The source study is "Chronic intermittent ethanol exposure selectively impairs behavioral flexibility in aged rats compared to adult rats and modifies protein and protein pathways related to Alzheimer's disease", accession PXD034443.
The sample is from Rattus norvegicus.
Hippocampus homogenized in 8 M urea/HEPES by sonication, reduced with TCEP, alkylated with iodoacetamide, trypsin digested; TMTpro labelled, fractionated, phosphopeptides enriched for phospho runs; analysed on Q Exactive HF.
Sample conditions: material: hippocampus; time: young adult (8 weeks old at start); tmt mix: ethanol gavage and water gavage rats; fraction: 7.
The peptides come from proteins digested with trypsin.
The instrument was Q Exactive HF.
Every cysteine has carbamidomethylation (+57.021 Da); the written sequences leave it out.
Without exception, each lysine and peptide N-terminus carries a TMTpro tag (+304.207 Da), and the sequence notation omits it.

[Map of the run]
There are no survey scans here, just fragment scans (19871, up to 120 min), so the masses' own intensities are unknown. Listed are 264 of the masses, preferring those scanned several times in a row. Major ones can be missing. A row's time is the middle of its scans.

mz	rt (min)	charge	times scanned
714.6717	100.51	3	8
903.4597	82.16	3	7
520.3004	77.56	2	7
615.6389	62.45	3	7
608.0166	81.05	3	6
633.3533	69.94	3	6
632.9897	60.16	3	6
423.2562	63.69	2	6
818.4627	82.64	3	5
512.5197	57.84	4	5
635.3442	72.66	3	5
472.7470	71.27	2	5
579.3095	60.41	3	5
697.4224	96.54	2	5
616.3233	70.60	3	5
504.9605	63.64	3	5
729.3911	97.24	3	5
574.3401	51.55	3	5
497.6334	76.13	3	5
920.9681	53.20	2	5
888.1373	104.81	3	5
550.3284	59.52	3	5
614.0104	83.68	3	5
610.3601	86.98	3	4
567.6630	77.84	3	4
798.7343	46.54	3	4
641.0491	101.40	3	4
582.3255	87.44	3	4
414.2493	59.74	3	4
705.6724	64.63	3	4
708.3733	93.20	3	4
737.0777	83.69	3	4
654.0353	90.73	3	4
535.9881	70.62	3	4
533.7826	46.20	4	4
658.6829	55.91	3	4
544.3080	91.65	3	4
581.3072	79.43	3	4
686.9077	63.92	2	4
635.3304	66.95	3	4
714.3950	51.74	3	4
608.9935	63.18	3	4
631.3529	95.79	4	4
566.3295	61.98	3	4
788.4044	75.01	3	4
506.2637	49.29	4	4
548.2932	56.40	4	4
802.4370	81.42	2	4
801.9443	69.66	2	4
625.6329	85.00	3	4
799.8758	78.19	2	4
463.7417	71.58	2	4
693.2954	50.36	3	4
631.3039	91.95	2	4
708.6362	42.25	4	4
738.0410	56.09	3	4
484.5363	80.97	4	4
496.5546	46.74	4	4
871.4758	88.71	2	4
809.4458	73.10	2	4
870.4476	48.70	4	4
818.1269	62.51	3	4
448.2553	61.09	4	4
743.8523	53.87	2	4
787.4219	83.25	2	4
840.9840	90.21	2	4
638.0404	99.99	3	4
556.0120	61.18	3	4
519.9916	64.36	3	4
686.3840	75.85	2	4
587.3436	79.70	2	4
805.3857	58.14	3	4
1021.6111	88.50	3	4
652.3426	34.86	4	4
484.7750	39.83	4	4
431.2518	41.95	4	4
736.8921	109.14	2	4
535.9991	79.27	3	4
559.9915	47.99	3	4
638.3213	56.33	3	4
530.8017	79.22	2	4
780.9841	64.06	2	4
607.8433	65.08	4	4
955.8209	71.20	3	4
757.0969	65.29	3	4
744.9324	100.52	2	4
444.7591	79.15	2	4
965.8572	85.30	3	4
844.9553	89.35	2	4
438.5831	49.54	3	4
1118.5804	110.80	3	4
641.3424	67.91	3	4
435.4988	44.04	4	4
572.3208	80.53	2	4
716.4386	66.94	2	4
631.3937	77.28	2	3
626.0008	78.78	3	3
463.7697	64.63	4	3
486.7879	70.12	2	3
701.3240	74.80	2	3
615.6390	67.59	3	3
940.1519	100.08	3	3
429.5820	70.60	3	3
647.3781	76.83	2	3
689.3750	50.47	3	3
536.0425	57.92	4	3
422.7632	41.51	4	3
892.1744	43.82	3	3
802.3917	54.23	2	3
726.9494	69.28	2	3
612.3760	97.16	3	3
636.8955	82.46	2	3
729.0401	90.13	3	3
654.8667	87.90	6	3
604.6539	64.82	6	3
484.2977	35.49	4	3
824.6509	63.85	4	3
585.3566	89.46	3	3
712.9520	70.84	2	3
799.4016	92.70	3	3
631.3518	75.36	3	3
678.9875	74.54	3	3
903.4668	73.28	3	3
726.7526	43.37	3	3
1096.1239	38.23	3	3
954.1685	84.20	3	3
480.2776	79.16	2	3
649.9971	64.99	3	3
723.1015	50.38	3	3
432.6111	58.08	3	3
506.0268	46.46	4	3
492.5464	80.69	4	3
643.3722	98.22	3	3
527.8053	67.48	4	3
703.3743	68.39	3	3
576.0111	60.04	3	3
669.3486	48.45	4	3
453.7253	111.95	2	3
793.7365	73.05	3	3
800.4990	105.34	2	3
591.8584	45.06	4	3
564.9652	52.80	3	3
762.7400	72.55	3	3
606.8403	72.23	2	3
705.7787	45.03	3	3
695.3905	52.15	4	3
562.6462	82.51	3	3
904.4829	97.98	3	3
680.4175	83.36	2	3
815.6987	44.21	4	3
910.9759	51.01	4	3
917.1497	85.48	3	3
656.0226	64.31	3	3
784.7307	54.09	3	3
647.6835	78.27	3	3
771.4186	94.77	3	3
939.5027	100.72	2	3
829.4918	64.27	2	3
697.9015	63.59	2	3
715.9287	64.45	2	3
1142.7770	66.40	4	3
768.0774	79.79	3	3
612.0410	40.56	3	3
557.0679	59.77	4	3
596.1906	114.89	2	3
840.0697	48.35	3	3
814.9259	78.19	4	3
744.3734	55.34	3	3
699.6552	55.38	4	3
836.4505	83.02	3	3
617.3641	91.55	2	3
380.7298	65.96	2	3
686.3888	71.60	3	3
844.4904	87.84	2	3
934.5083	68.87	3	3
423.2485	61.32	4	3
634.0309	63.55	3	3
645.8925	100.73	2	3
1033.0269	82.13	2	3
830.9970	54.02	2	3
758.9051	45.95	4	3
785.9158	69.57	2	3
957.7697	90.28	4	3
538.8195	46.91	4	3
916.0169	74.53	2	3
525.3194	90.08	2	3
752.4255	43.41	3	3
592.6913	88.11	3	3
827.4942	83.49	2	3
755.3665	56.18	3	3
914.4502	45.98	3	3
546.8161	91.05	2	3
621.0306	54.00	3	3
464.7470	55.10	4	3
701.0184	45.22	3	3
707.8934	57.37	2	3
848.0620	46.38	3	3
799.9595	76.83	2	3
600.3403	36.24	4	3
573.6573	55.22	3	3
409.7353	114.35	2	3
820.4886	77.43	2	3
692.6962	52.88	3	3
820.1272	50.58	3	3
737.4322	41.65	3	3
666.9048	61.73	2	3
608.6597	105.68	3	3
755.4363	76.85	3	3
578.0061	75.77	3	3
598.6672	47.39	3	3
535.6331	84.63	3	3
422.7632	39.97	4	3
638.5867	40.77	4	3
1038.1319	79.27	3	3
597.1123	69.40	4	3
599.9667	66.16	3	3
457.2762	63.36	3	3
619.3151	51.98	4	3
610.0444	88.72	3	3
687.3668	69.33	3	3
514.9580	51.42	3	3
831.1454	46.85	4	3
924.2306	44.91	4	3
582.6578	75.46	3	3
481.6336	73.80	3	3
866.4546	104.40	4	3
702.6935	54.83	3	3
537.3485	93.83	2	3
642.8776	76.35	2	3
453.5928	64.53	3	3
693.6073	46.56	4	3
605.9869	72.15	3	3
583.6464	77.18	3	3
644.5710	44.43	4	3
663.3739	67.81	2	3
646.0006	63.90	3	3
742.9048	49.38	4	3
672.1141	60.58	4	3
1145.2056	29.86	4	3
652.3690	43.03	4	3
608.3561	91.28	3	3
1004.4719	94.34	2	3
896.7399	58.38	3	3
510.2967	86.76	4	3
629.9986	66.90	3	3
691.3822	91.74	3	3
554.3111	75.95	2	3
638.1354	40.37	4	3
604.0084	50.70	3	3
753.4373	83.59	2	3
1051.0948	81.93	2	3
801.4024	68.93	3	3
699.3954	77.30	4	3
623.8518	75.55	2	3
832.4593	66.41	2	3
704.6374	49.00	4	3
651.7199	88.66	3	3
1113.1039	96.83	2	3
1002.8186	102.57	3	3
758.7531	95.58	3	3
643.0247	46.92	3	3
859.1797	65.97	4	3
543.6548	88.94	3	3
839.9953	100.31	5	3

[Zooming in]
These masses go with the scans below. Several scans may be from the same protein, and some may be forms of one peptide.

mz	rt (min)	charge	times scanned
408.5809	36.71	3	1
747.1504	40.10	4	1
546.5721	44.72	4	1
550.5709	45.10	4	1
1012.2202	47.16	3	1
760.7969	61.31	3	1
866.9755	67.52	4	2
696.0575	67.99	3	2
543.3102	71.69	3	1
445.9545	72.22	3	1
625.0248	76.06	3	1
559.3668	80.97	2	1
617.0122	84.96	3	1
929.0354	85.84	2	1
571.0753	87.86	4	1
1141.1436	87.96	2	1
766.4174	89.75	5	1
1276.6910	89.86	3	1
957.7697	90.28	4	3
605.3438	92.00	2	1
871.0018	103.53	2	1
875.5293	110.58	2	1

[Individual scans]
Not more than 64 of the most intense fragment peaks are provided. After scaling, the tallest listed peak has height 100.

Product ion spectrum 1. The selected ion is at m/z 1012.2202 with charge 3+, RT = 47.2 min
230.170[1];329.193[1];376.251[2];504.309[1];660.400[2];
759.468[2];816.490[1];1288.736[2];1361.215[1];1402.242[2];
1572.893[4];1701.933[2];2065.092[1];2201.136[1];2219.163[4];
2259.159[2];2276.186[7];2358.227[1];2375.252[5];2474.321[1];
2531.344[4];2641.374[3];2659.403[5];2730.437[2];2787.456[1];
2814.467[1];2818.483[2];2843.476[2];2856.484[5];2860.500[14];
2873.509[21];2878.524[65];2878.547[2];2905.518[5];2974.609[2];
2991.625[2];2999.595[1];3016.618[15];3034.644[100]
Peak labels: nothing assigned
Proposed peptide: unassigned

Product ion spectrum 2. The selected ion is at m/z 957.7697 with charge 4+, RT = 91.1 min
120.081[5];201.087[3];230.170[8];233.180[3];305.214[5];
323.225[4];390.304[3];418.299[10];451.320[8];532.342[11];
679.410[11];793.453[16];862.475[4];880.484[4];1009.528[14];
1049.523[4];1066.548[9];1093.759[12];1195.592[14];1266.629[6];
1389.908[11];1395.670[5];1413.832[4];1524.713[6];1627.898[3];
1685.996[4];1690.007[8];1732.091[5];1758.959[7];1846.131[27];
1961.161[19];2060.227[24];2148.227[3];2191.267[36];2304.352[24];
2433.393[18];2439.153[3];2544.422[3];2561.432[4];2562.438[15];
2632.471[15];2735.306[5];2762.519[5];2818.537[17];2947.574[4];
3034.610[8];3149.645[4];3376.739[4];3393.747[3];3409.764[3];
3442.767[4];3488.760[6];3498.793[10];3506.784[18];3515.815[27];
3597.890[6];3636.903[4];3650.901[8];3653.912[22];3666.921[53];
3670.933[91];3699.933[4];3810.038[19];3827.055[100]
Peak labels:
451.320 y1 +K
1413.832 y9
1758.959 y12 +MVD
1627.898 b9
3149.645 b22-H2O
120.081 imm(F)
305.214 tag ion
Proposed peptide: KLNFNSEGEAEELMVDNWRPAQPLK (low, 60%); or none of these (low, 40%)
Source protein: Carbonic anhydrase 2 (Ca2, P27139), if the peptide is right

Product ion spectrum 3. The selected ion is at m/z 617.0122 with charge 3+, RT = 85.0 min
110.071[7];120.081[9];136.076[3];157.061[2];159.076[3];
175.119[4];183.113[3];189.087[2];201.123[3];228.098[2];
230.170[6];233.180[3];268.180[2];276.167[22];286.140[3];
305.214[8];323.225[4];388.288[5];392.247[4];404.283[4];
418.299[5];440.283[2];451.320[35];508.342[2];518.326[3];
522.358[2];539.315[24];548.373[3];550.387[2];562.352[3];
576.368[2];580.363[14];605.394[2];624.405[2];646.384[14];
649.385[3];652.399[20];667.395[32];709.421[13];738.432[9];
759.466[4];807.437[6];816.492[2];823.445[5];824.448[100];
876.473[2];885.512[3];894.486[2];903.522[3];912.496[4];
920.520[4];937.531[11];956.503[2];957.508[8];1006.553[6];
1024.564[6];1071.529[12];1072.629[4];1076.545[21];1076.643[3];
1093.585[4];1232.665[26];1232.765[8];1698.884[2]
Peak labels:
451.320 y1 +K
580.363 y2 +E
667.395 y3 +S
738.432 y4 +A
912.496 y6 +SS
392.247 b1 +S
539.315 b2 +F
652.399 b3 +L
709.421 b4 +G
824.448 b5 +D
937.531 b6 +L
1024.564 b7 +S
562.352 y2-H2O
649.385 y3-H2O
894.486 y6-H2O
1006.553 b7-H2O
1093.585 b8-H2O
624.405 a3
159.076 SA internal
183.113 LS-H2O internal
201.123 LS internal
286.140 LGD internal
120.081 imm(F)
305.214 tag ion
Proposed peptide: SFLGDLSSASEK (very high, 99%)
Source protein: non-specific serine/threonine protein kinase (Ttbk2, A0A8I6AER0)

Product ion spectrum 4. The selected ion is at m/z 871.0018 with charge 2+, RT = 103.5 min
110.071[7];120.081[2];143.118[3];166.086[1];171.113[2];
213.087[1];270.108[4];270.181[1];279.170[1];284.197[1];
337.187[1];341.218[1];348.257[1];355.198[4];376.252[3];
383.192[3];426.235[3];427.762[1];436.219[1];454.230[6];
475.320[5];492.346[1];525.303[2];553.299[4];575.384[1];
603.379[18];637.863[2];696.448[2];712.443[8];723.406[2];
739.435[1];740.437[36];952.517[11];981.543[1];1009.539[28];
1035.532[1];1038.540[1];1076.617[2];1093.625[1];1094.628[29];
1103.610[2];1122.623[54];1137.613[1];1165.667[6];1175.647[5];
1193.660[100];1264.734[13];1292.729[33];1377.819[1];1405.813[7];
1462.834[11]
Peak labels:
166.086 y1 +F
279.170 y2 +I
376.252 b1 +A
475.320 b2 +V
603.379 b3 +Q
740.437 b4 +H
952.517 b6 +PD
1009.539 b7 +G
1122.623 b8 +L
1193.660 b9 +A
1292.729 b10 +V
1405.813 b11 +L
1462.834 b12 +G
723.406 b4-NH3
553.299 b8-NH3(2+)
1175.647 b9-H2O
637.863 b10-H2O(2+)
348.257 a1
575.384 a3
712.443 a4
981.543 a7
1094.628 a8
1165.667 a9
1264.734 a10
1377.819 a11
143.118 GL-CO internal
171.113 GL internal
213.087 PD internal
270.108 PDG internal
270.181 VLG internal
284.197 LAV internal
341.218 GLAV internal
383.192 PDGL internal
454.230 PDGLA internal
110.071 imm(H)
120.081 imm(F)
Proposed peptide: AVQHPDGLAVLGIF (very high, 99%)
Source protein: Carbonic anhydrase 2 (Ca2, P27139)

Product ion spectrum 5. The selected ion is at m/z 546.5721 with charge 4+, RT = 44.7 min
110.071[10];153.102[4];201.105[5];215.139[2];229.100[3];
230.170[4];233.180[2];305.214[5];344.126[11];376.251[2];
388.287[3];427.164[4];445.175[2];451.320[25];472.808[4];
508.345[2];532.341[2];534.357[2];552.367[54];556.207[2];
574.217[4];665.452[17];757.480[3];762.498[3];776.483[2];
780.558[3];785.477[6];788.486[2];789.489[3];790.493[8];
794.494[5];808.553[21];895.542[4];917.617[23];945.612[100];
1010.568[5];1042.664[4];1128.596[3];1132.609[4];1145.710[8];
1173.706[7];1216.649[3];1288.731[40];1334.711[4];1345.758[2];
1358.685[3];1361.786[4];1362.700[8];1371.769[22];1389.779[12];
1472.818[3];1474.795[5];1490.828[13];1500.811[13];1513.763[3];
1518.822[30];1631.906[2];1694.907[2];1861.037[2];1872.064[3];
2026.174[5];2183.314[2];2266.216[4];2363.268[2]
Peak labels:
451.320 y1 +K
552.367 y2 +T
665.452 y3 +I
794.494 y4 +E
895.542 y5 +T
1010.568 y6 +D
376.251 b1 +A
808.553 b2 +K
945.612 b3 +H
1042.664 b4 +P
1173.706 b5 +M
1288.731 b6 +D
1389.779 b7 +T
1518.822 b8 +E
1631.906 b9 +I
534.357 y2-H2O
776.483 y4-H2O
1358.685 y9-NH3
1371.769 b7-H2O
1500.811 b8-H2O
780.558 a2
917.617 a3
1145.710 a5
1361.786 a7
1490.828 a8
201.105 PM-CO internal
215.139 IT internal
229.100 PM internal
344.126 PMD internal
445.175 PMDT internal
574.217 PMDTE internal
110.071 imm(H)
305.214 tag ion
Proposed peptide: AKHPMDTEITK (very high, 99%)
Source protein: AP-2 complex subunit alpha-2 (Ap2a2, P18484)

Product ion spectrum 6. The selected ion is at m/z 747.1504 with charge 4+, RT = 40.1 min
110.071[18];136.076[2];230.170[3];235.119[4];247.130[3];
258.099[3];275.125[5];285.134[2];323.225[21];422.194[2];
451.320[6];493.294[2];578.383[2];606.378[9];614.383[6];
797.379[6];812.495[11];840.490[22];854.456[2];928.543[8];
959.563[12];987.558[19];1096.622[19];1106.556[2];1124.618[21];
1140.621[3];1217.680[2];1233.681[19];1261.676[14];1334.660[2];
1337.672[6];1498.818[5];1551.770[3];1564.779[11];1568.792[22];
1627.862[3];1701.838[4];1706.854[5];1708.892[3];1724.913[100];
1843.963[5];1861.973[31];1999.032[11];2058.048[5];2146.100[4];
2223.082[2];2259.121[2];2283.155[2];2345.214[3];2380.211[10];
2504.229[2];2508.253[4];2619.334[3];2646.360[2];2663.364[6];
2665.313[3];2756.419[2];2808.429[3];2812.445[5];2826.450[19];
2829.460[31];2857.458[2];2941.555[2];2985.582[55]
Peak labels:
451.320 y1 +K
614.383 y2 +Y
928.543 y5 +SNI
1140.621 y7 +PD
1498.818 y10 +TTR
1627.862 y11 +E
1724.913 y12 +P
1861.973 y13 +H
1999.032 y14 +H
2146.100 y15 +F
2283.155 y16 +H
2380.211 y17 +P
493.294 b2 +TS
606.378 b3 +L
840.490 b5 +PH
987.558 b6 +F
1124.618 b7 +H
1261.676 b8 +H
2058.048 b15
2259.121 b17 +SN
1843.963 y13-H2O
578.383 a3
812.495 a5
959.563 a6
1096.622 a7
1233.681 a8
2985.582 prec
235.119 PH internal
247.130 HH-CO internal
275.125 HH internal
285.134 HF internal
422.194 HFH internal
110.071 imm(H)
136.076 imm(Y)
Proposed peptide: TSLPHFHHPETTRPDSNIYK (very high, 99%)
Source protein: Dematin actin binding protein (Dmtn, A0A8I6AT61)

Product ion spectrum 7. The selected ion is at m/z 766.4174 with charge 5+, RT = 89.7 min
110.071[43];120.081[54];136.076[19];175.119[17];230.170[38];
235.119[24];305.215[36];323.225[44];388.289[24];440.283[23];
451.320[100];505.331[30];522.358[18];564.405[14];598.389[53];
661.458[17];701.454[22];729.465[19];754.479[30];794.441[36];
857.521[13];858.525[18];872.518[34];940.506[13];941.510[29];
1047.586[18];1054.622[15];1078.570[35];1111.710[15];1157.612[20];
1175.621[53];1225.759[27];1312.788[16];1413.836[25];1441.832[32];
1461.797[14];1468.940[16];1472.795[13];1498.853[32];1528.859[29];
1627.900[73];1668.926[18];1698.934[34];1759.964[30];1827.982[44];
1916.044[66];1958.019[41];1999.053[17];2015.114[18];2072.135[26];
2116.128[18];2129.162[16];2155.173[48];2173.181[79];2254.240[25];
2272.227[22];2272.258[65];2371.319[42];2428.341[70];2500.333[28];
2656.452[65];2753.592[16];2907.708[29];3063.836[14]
Peak labels:
451.320 y1 +K
564.405 y2 +L
661.458 y3 +P
1413.836 y9
1528.859 y10 +D
1111.710 b4
1225.759 b5 +N
1312.788 b6 +S
1441.832 b7 +E
1498.853 b8 +G
1627.900 b9 +E
1698.934 b10 +A
1827.982 b11 +E
120.081 imm(F)
305.215 tag ion
Proposed peptide: KLNFNSEGEAEELMVDNWRPAQPLK (very high, 99%)
Source protein: Carbonic anhydrase 2 (Ca2, P27139)

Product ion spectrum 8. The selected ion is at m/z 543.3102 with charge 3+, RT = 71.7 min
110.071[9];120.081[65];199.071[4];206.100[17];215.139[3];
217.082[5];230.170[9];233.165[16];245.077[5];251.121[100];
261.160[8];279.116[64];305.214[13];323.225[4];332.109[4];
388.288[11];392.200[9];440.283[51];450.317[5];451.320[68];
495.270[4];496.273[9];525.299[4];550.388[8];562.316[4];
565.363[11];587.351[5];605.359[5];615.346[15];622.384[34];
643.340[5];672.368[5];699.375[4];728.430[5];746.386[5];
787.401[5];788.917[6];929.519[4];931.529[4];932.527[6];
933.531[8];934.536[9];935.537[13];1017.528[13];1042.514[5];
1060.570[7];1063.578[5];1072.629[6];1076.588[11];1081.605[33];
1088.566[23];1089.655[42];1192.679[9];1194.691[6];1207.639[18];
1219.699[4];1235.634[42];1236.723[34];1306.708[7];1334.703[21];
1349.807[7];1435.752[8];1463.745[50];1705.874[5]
Peak labels:
451.320 y1 +K
565.363 y2 +N
622.384 y3 +G
932.527 y5 +FY
1192.679 y7 +FI
1063.578 b6
605.359 y3-NH3
120.081 imm(F)
305.214 tag ion
Proposed peptide: MFIFYGNK (very high, 98%)
Source protein: AP-2 complex subunit alpha-2 (Ap2a2, P18484)

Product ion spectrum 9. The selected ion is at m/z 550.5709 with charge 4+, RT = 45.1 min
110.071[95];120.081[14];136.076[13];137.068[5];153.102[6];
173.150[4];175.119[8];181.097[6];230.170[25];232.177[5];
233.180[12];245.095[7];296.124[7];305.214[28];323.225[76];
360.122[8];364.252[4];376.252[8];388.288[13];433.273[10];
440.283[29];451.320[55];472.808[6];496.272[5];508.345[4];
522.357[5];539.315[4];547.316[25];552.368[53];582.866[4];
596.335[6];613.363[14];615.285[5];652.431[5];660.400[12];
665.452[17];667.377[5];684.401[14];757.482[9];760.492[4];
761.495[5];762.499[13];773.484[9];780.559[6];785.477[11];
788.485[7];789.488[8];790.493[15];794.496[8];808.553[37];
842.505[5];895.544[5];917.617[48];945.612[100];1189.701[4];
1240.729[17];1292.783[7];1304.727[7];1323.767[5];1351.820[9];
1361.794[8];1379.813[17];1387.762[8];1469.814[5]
Relative to scan 5, the neutral mass is about 16.00 Da heavier. Shared peaks include scan 5's b1, b2, b3, y1, y2, y3, y4 and y5. Moved by the same mass: scan 5's b5 to 1189.701, b6 to 1304.727.
Peak labels:
451.320 y1 +K
552.368 y2 +T
665.452 y3 +I
794.496 y4 +E
895.544 y5 +T
376.252 b1 +A
808.553 b2 +K
945.612 b3 +H
1189.701 b5 +PM[Oxidation]
1304.727 b6 +D
1240.729 b6-CH4SO
1387.762 b7-H2O
780.559 a2
917.617 a3
245.095 PM[Oxidation] internal
360.122 PM[Oxidation]D internal
110.071 imm(H)
305.214 tag ion
Proposed peptide: AKHPM[Oxidation]DTEITK (very high, 99%)
Source protein: AP-2 complex subunit alpha-2 (Ap2a2, P18484)

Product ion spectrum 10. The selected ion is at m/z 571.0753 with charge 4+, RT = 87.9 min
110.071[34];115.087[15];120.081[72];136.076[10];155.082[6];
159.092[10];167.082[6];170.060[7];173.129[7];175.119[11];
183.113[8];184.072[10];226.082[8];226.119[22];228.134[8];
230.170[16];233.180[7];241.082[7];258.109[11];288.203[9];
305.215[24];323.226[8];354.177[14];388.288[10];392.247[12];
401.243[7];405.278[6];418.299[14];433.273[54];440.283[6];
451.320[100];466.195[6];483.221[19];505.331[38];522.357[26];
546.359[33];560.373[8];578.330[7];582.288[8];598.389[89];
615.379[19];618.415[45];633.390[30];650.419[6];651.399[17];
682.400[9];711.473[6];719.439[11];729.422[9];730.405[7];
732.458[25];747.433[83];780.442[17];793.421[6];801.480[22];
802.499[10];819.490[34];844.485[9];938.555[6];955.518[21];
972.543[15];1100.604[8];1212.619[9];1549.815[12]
Peak labels:
451.320 y1 +K
598.389 y2 +F
711.473 y3 +I
433.273 b1 +Q
546.359 b2 +L
633.390 b3 +S
747.433 b4 +N
844.485 b5 +P
972.543 b6 +Q
1100.604 b7 +Q
615.379 b3-H2O
729.422 b4-H2O
730.405 b4-NH3
955.518 b6-NH3
1212.619 b8-NH3
405.278 a1
719.439 a4
226.119 PQ internal
228.134 VQ internal
258.109 QE internal
354.177 PQQ internal
483.221 PQQE internal
582.288 PQQEV internal
120.081 imm(F)
305.215 tag ion
Proposed peptide: QLSNPQQEVQNIFK (very high, 99%)
Source protein: AP-2 complex subunit alpha-2 (Ap2a2, P18484)

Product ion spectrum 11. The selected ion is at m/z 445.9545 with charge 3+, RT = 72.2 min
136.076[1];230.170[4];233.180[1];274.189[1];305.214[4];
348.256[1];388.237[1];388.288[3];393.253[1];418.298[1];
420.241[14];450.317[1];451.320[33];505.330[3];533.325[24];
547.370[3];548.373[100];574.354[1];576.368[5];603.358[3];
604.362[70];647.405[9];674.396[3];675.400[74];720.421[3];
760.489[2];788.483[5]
Peak labels:
451.320 y1 +K
548.373 y2 +P
420.241 b1 +D
533.325 b2 +L
604.362 b3 +A
675.400 b4 +A
788.483 b5 +I
505.330 a2
576.368 a3
647.405 a4
760.489 a5
305.214 tag ion
Proposed peptide: DLAAIPK (low, 60%); or DLAALPK (low, 40%)
Mass alone cannot separate the I and L versions.
Source protein: Dematin actin binding protein (Dmtn, A0A8I6AT61)

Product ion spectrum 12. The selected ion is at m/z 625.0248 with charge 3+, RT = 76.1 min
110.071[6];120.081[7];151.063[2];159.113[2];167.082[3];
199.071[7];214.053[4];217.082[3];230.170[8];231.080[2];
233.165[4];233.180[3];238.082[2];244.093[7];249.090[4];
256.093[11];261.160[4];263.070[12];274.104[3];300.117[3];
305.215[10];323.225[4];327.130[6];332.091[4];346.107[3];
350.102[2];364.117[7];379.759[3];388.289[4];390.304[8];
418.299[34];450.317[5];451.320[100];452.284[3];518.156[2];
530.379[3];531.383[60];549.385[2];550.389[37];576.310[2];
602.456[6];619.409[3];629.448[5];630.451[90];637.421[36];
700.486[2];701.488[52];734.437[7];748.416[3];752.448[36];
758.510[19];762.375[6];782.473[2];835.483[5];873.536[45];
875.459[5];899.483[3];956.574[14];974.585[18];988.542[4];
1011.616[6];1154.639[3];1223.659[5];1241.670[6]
Peak labels:
451.320 y1 +K
550.389 y2 +V
637.421 y3 +S
752.448 y4 +D
899.483 y5 +M[Oxidation]
418.299 b1 +I
531.383 b2 +L
630.451 b3 +V
701.488 b4 +A
758.510 b5 +G
873.536 b6 +D
974.585 b7 +T
619.409 y3-H2O
734.437 y4-H2O
835.483 y5-CH4SO
956.574 b7-H2O
390.304 a1
602.456 a3
199.071 DT-H2O internal
217.082 DT internal
231.080 TM[Oxidation]-H2O internal
244.093 AGD internal
249.090 TM[Oxidation] internal
256.093 GDT-H2O internal
263.070 M[Oxidation]D internal
274.104 GDT internal
332.091 M[Oxidation]DS-H2O internal
346.107 DTM[Oxidation]-H2O internal
350.102 M[Oxidation]DS internal
364.117 DTM[Oxidation] internal
305.215 tag ion
Proposed peptide: ILVAGDTM[Oxidation]DSVK (very high, 99%)
Source protein: AP-2 complex subunit alpha-2 (Ap2a2, P18484)

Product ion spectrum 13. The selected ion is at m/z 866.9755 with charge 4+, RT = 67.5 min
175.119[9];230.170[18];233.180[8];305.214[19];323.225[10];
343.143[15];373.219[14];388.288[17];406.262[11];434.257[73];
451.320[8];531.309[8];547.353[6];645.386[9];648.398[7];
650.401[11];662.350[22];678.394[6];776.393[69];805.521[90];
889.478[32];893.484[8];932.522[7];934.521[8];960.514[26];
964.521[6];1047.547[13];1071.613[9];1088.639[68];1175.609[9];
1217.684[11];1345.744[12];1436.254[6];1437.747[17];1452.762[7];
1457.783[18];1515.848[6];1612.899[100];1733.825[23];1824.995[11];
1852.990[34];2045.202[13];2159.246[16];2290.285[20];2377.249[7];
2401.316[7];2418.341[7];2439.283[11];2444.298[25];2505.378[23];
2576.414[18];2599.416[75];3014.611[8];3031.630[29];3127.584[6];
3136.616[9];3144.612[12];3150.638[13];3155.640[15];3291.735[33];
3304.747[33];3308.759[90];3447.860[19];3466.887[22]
Peak labels:
175.119 y1 +R
373.219 y3 +PT
805.521 y4 +K
1088.639 y7 +PAD
1217.684 y8 +E
1345.744 y9 +Q
1515.848 y11 +GI
1612.899 y12 +P
2045.202 y13 +K
2159.246 y14 +N
2290.285 y15 +M
2418.341 y16 +Q
2505.378 y17 +S
2576.414 y18 +A
3031.630 y22
434.257 b1 +E
531.309 b2 +P
662.350 b3 +M
776.393 b4 +N
889.478 b5 +L
960.514 b6 +A
1047.547 b7 +S
1175.609 b8 +Q
1852.990 b11 +MNK
2377.249 b16
1071.613 y7-NH3
2401.316 y16-NH3
3014.611 y22-NH3
406.262 a1
932.522 a6
1824.995 a11
343.143 PMN internal
547.353 NK internal
645.386 DKP internal
678.394 MNK internal
305.214 tag ion
Proposed peptide: EPMNLASQMNKPGIQEPADKPTR (very high, 99%)
Source protein: Protein SCAI (Scai, A0A8I6GB80)

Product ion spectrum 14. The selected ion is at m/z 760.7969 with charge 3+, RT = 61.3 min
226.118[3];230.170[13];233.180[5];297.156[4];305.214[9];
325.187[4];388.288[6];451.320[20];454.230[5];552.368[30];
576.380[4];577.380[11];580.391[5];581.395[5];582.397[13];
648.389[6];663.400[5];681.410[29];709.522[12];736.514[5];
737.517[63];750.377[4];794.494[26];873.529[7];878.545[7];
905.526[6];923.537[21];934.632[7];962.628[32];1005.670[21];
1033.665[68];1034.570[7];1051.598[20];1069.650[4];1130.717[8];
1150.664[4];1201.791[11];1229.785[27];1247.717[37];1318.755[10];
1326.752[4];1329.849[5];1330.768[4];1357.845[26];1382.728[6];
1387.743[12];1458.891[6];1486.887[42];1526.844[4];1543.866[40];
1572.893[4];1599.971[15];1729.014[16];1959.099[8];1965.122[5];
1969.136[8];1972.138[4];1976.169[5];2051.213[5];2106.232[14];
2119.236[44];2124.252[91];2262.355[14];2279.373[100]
Peak labels:
451.320 y1 +K
552.368 y2 +T
681.410 y3 +E
794.494 y4 +L
923.537 y5 +E
1051.598 y6 +Q
1150.664 y7 +V
1247.717 y8 +P
1318.755 y9 +A
1543.866 y11 +PQ
737.517 b1 +K
962.628 b3 +PQ
1033.665 b4 +A
1130.717 b5 +P
1229.785 b6 +V
1357.845 b7 +Q
1486.887 b8 +E
1599.971 b9 +L
1729.014 b10 +E
663.400 y3-H2O
905.526 y5-H2O
1034.570 y6-NH3
1526.844 y11-NH3
709.522 a1
934.632 a3
1005.670 a4
1201.791 a6
1329.849 a7
1458.891 a8
226.118 PQ internal
297.156 PQA internal
325.187 PVQ internal
454.230 PVQE internal
305.214 tag ion
Proposed peptide: KPQAPVQELETK (very high, 99%)
Source protein: Equilibrative nucleoside transporter 2 (Slc29a2, O54699)

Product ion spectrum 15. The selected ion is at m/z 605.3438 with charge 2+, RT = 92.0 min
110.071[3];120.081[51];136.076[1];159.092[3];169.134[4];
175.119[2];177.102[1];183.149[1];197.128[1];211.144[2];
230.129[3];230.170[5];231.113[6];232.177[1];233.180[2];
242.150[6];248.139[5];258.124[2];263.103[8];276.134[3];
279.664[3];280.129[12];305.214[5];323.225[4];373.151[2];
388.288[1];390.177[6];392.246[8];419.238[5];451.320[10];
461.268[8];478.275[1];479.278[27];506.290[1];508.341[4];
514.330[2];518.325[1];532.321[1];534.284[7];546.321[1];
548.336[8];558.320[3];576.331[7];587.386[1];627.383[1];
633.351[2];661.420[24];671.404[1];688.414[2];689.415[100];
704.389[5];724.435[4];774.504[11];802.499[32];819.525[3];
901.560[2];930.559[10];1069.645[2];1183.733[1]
Peak labels:
280.129 y2 +FN
392.246 b1 +S
479.278 b2 +S
576.331 b3 +P
689.415 b4 +L
802.499 b5 +I
930.559 b6 +Q
263.103 y2-NH3
390.177 y3-H2O
461.268 b2-H2O
558.320 b3-H2O
671.404 b4-H2O
548.336 a3
661.420 a4
774.504 a5
183.149 PL-CO internal
211.144 PL internal
242.150 IQ internal
248.139 QF-CO internal
276.134 QF internal
120.081 imm(F)
305.214 tag ion
Proposed peptide: SSPLIQFN (very high, 99%)
Source protein: AP-2 complex subunit alpha-2 (Ap2a2, P18484)

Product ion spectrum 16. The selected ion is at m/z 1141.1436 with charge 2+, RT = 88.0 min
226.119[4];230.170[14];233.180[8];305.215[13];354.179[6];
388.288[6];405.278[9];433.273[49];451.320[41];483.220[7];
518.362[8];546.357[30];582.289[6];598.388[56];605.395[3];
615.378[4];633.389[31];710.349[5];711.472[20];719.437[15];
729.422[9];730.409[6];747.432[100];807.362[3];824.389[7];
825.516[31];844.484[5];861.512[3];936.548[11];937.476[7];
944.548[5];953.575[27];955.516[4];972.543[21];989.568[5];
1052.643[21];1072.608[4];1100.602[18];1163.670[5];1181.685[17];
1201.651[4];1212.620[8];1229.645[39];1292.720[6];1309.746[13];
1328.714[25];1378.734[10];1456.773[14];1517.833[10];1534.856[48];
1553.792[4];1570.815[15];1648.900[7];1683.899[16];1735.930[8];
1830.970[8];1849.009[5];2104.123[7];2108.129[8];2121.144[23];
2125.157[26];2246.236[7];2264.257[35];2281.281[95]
The same neutral mass as scan 10, in a different charge state and at about the same time. Shared peaks include scan 10's b3, b4, b5, b6, b7, y1, y2 and y3.
Peak labels:
451.320 y1 +K
598.388 y2 +F
711.472 y3 +I
825.516 y4 +N
953.575 y5 +Q
1052.643 y6 +V
1181.685 y7 +E
1309.746 y8 +Q
1534.856 y10 +PQ
1648.900 y11 +N
1735.930 y12 +S
1849.009 y13 +L
433.273 b1 +Q
546.357 b2 +L
633.389 b3 +S
747.432 b4 +N
844.484 b5 +P
972.543 b6 +Q
1100.602 b7 +Q
1229.645 b8 +E
1328.714 b9 +V
1456.773 b10 +Q
1570.815 b11 +N
1683.899 b12 +I
1830.970 b13 +F
936.548 y5-NH3
1163.670 y7-H2O
1292.720 y8-NH3
1517.833 y10-NH3
615.378 b3-H2O
729.422 b4-H2O
730.409 b4-NH3
955.516 b6-NH3
1212.620 b8-NH3
1553.792 b11-NH3
405.278 a1
518.362 a2
605.395 a3
719.437 a4
944.548 a6
1072.608 a7
1201.651 a8
2281.281 prec
226.119 PQ internal
354.179 PQQ internal
483.220 PQQE internal
582.289 PQQEV internal
710.349 PQQEVQ internal
305.215 tag ion
Proposed peptide: QLSNPQQEVQNIFK (very high, 99%)
Source protein: AP-2 complex subunit alpha-2 (Ap2a2, P18484)

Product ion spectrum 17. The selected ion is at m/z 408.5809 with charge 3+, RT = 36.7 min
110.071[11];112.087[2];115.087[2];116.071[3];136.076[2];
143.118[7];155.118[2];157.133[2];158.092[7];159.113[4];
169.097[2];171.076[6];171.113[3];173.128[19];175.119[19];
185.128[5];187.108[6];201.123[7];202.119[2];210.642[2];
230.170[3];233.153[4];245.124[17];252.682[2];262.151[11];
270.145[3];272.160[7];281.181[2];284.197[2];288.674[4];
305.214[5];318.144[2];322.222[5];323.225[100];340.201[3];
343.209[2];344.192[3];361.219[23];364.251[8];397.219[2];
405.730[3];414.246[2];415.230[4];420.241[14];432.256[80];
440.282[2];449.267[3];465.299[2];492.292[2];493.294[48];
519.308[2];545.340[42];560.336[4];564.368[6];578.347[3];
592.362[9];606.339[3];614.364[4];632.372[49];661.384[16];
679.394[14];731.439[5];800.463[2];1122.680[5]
Peak labels:
175.119 y1 +R
262.151 y2 +S
361.219 y3 +V
432.256 y4 +A
545.340 y5 +L
632.372 y6 +S
731.439 y7 +V
493.294 b2 +TS
592.362 b3 +V
679.394 b4 +S
158.092 y1-NH3
245.124 y2-NH3
343.209 y3-H2O
344.192 y3-NH3
414.246 y4-H2O
415.230 y4-NH3
614.364 y6-H2O
800.463 y8-H2O
661.384 b4-H2O
465.299 a2
564.368 a3
143.118 AV-CO internal
157.133 LA-CO internal
159.113 SV-CO internal
169.097 SV-H2O internal
171.113 AV internal
173.128 SL-CO internal
185.128 LA internal
187.108 SV internal
201.123 SL internal
272.160 SLA internal
284.197 LAV internal
112.087 imm(R-NH3)
305.214 tag ion
Proposed peptide: TSVSLAVSR (very high, 99%)
Source protein: AP-2 complex subunit alpha-2 (Ap2a2, P18484)

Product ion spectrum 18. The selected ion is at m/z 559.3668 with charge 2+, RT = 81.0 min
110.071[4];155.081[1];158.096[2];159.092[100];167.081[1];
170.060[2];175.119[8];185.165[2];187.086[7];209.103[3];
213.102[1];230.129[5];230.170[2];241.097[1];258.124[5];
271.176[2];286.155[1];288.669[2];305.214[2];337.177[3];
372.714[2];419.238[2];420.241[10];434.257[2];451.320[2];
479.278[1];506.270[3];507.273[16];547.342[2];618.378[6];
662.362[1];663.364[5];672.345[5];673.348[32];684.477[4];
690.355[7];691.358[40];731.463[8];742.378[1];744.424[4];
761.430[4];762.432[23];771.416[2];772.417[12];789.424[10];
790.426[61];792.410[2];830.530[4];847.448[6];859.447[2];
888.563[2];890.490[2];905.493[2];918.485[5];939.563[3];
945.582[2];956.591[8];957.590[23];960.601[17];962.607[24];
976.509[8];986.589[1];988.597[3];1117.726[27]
Peak labels:
175.119 y1 +R
684.477 y6
434.257 b1 +E
547.342 b2 +L
618.378 b3 +A
731.463 b4 +L
830.530 b5 +V
271.176 y2-NH3
1117.726 prec
305.214 tag ion
Proposed peptide: ELALVIR (high, 90%)
Source protein: protein-tyrosine-phosphatase (Ptpn3, A0ABK0L0K4)

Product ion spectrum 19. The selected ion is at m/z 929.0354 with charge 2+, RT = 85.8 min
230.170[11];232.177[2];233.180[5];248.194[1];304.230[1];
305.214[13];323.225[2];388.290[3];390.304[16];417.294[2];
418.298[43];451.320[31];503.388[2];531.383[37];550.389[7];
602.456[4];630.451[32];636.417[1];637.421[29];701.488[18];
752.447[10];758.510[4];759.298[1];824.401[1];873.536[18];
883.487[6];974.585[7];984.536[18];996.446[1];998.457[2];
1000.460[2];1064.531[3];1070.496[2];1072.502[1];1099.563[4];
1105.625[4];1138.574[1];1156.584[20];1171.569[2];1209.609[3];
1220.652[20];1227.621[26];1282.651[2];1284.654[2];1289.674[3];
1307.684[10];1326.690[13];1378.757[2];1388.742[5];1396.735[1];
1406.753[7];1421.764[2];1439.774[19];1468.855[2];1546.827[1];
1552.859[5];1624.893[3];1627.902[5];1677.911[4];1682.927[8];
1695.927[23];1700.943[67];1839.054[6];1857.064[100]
Compared with scan 12, the neutral mass is about 16.00 Da lighter. Shared peaks include scan 12's b4, b5, b6, b7, y1, y2, y3 and y4. Moved by the same mass: scan 12's y5 to 883.487.
Peak labels:
451.320 y1 +K
550.389 y2 +V
637.421 y3 +S
752.447 y4 +D
883.487 y5 +M
984.536 y6 +T
1099.563 y7 +D
1156.584 y8 +G
1227.621 y9 +A
1326.690 y10 +V
1439.774 y11 +L
418.298 b1 +I
531.383 b2 +L
630.451 b3 +V
701.488 b4 +A
758.510 b5 +G
873.536 b6 +D
974.585 b7 +T
1105.625 b8 +M
1220.652 b9 +D
1307.684 b10 +S
1406.753 b11 +V
1138.574 y8-H2O
1209.609 y9-H2O
1421.764 y11-H2O
1289.674 b10-H2O
1388.742 b11-H2O
390.304 a1
503.388 a2
602.456 a3
1378.757 a11
1857.064 prec
305.214 tag ion
Proposed peptide: ILVAGDTMDSVK (very high, 99%)
Source protein: AP-2 complex subunit alpha-2 (Ap2a2, P18484)

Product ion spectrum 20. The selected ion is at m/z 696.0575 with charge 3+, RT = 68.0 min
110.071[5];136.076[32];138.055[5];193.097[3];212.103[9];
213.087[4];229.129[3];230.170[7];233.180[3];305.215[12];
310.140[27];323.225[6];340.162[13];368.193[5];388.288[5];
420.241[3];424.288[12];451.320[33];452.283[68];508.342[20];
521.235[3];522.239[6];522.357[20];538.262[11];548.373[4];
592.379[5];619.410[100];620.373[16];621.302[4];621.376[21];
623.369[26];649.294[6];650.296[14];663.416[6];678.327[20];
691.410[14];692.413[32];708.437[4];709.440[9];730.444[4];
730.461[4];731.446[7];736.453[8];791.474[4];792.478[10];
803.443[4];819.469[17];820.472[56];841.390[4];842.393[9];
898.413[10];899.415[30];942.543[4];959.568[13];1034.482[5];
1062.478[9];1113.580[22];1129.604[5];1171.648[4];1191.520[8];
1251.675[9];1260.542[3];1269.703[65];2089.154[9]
Peak labels:
451.320 y1 +K
522.357 y2 +A
619.410 y3 +P
452.283 b1 +F
620.373 b3 +PA
691.410 b4 +A
819.469 b5 +Q
730.444 y4-NH3
424.288 a1
592.379 a3
663.416 a4
791.474 a5
310.140 PPD internal
340.162 PNQ internal
368.193 PAAQ internal
521.235 PPDPN internal
649.294 PPDPNQ internal
305.215 tag ion
Proposed peptide: FPAAQPPDPNQPAK (very high, 99%)
Source protein: Dematin actin binding protein (Dmtn, A0A8I6AT61)

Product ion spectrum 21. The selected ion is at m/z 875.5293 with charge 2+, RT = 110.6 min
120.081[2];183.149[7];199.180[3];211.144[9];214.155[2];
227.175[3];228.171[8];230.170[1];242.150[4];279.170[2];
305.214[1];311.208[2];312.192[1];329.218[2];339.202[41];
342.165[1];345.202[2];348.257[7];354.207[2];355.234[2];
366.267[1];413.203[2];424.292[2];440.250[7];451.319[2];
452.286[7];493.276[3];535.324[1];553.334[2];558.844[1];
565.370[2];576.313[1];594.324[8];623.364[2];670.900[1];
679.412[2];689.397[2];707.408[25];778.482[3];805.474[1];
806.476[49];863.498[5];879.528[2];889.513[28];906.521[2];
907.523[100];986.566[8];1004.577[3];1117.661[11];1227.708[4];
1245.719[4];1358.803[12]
Peak labels:
279.170 y2 +LF
493.276 b2 +GM
594.324 b3 +T
707.408 b4 +L
806.476 b5 +V
907.523 b6 +T
1004.577 b7 +P
1117.661 b8 +L
1245.719 b9 +Q
1358.803 b10 +L
576.313 b3-H2O
689.397 b4-H2O
889.513 b6-H2O
986.566 b7-H2O
1227.708 b9-H2O
679.412 a4
778.482 a5
879.528 a6
183.149 PL-CO internal
199.180 LL-CO internal
211.144 PL internal
214.155 LQ-CO internal
227.175 LL internal
242.150 LQ internal
312.192 TPL internal
339.202 PLQ internal
355.234 LQL internal
440.250 TPLQ internal
452.286 PLQL internal
565.370 PLQLL internal
120.081 imm(F)
305.214 tag ion
Proposed peptide: GMTLVTPLQLLLF (very high, 99%)
Source protein: ATP-dependent RNA helicase A (Dhx9, A0A8I6ABZ7)

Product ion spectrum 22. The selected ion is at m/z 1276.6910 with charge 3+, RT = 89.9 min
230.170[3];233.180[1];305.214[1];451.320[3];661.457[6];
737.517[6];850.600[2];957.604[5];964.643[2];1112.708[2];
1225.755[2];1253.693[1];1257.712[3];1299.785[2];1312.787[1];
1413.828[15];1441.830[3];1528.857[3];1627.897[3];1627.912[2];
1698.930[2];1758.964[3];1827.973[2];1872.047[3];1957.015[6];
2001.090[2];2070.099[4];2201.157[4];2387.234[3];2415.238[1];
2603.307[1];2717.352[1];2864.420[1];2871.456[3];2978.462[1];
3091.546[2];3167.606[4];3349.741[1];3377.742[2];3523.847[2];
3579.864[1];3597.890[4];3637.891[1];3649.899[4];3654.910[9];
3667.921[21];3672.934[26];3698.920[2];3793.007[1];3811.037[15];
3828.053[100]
The same neutral mass as scan 7, in a different charge state and at about the same time. Shared peaks include that scan's b7, b9, b10, b11, y1, y3, y9 and y10.
Peak labels:
451.320 y1 +K
661.457 y3 +PL
957.604 y6 +PAQ
1299.785 y8 +WR
1413.828 y9 +N
1528.857 y10 +D
1627.912 y11 +V
1758.964 y12 +M
1872.047 y13 +L
2001.090 y14 +E
2387.234 y18
2603.307 y20 +SE
2717.352 y21 +N
2864.420 y22 +F
2978.462 y23 +N
3091.546 y24 +L
737.517 b1 +K
850.600 b2 +L
964.643 b3 +N
1225.755 b5 +FN
1312.787 b6 +S
1441.830 b7 +E
1627.897 b9 +GE
1698.930 b10 +A
1827.973 b11 +E
1957.015 b12 +E
2070.099 b13 +L
2201.157 b14 +M
2415.238 b16 +VD
2871.456 b19 +NWR
3167.606 b22 +PAQ
3377.742 b24 +PL
3349.741 a24
3828.053 prec
305.214 tag ion
Proposed peptide: KLNFNSEGEAEELMVDNWRPAQPLK (very high, 99%)
Source protein: Carbonic anhydrase 2 (Ca2, P27139)

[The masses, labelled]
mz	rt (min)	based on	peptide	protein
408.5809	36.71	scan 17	TSVSLAVSR	Ap2a2
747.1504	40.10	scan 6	TSLPHFHHPETTRPDSNIYK	Dmtn
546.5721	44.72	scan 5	AKHPMDTEITK	Ap2a2
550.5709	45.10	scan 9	AKHPM[Oxidation]DTEITK	Ap2a2
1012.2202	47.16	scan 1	unknown	-
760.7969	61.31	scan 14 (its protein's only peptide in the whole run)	KPQAPVQELETK	Slc29a2 (rests on one peptide)
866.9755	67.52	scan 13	EPMNLASQMNKPGIQEPADKPTR	Scai
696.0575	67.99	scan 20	FPAAQPPDPNQPAK	Dmtn
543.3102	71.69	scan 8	MFIFYGNK	Ap2a2
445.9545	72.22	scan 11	DLAAIPK (I or L uncertain)	Dmtn
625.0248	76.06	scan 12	ILVAGDTM[Oxidation]DSVK	Ap2a2
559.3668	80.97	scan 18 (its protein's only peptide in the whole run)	ELALVIR	Ptpn3 (rests on one peptide)
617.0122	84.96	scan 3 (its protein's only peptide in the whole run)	SFLGDLSSASEK	Ttbk2 (rests on one peptide)
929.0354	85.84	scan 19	ILVAGDTMDSVK	Ap2a2
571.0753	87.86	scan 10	QLSNPQQEVQNIFK	Ap2a2
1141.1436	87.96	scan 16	QLSNPQQEVQNIFK	Ap2a2
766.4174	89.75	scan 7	KLNFNSEGEAEELMVDNWRPAQPLK	Ca2
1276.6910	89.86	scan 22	KLNFNSEGEAEELMVDNWRPAQPLK	Ca2
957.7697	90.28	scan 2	KLNFNSEGEAEELMVDNWRPAQPLK (uncertain)	Ca2, if the peptide is right
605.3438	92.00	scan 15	SSPLIQFN	Ap2a2
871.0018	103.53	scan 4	AVQHPDGLAVLGIF	Ca2
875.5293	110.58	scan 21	GMTLVTPLQLLLF	Dhx9

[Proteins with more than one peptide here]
- Scans 4, 7 and 22: 2 peptides of Carbonic anhydrase 2 (Ca2, P27139). These scans cover residues 133-146 and 227-251 of its 260 residues. Scan 2 may belong here too.
- Scans 5, 8, 9, 10, 12, 15, 16, 17 and 19: 6 peptides of AP-2 complex subunit alpha-2 (Ap2a2, P18484). These scans cover residues 154-165, 224-232, 516-523, 737-744 and 842-866 of its 938 residues.
- Scans 6, 11 and 20: 3 peptides of Dematin actin binding protein (Dmtn, A0A8I6AT61). These scans cover residues 43-49, 123-142 and 173-186 of its 405 residues.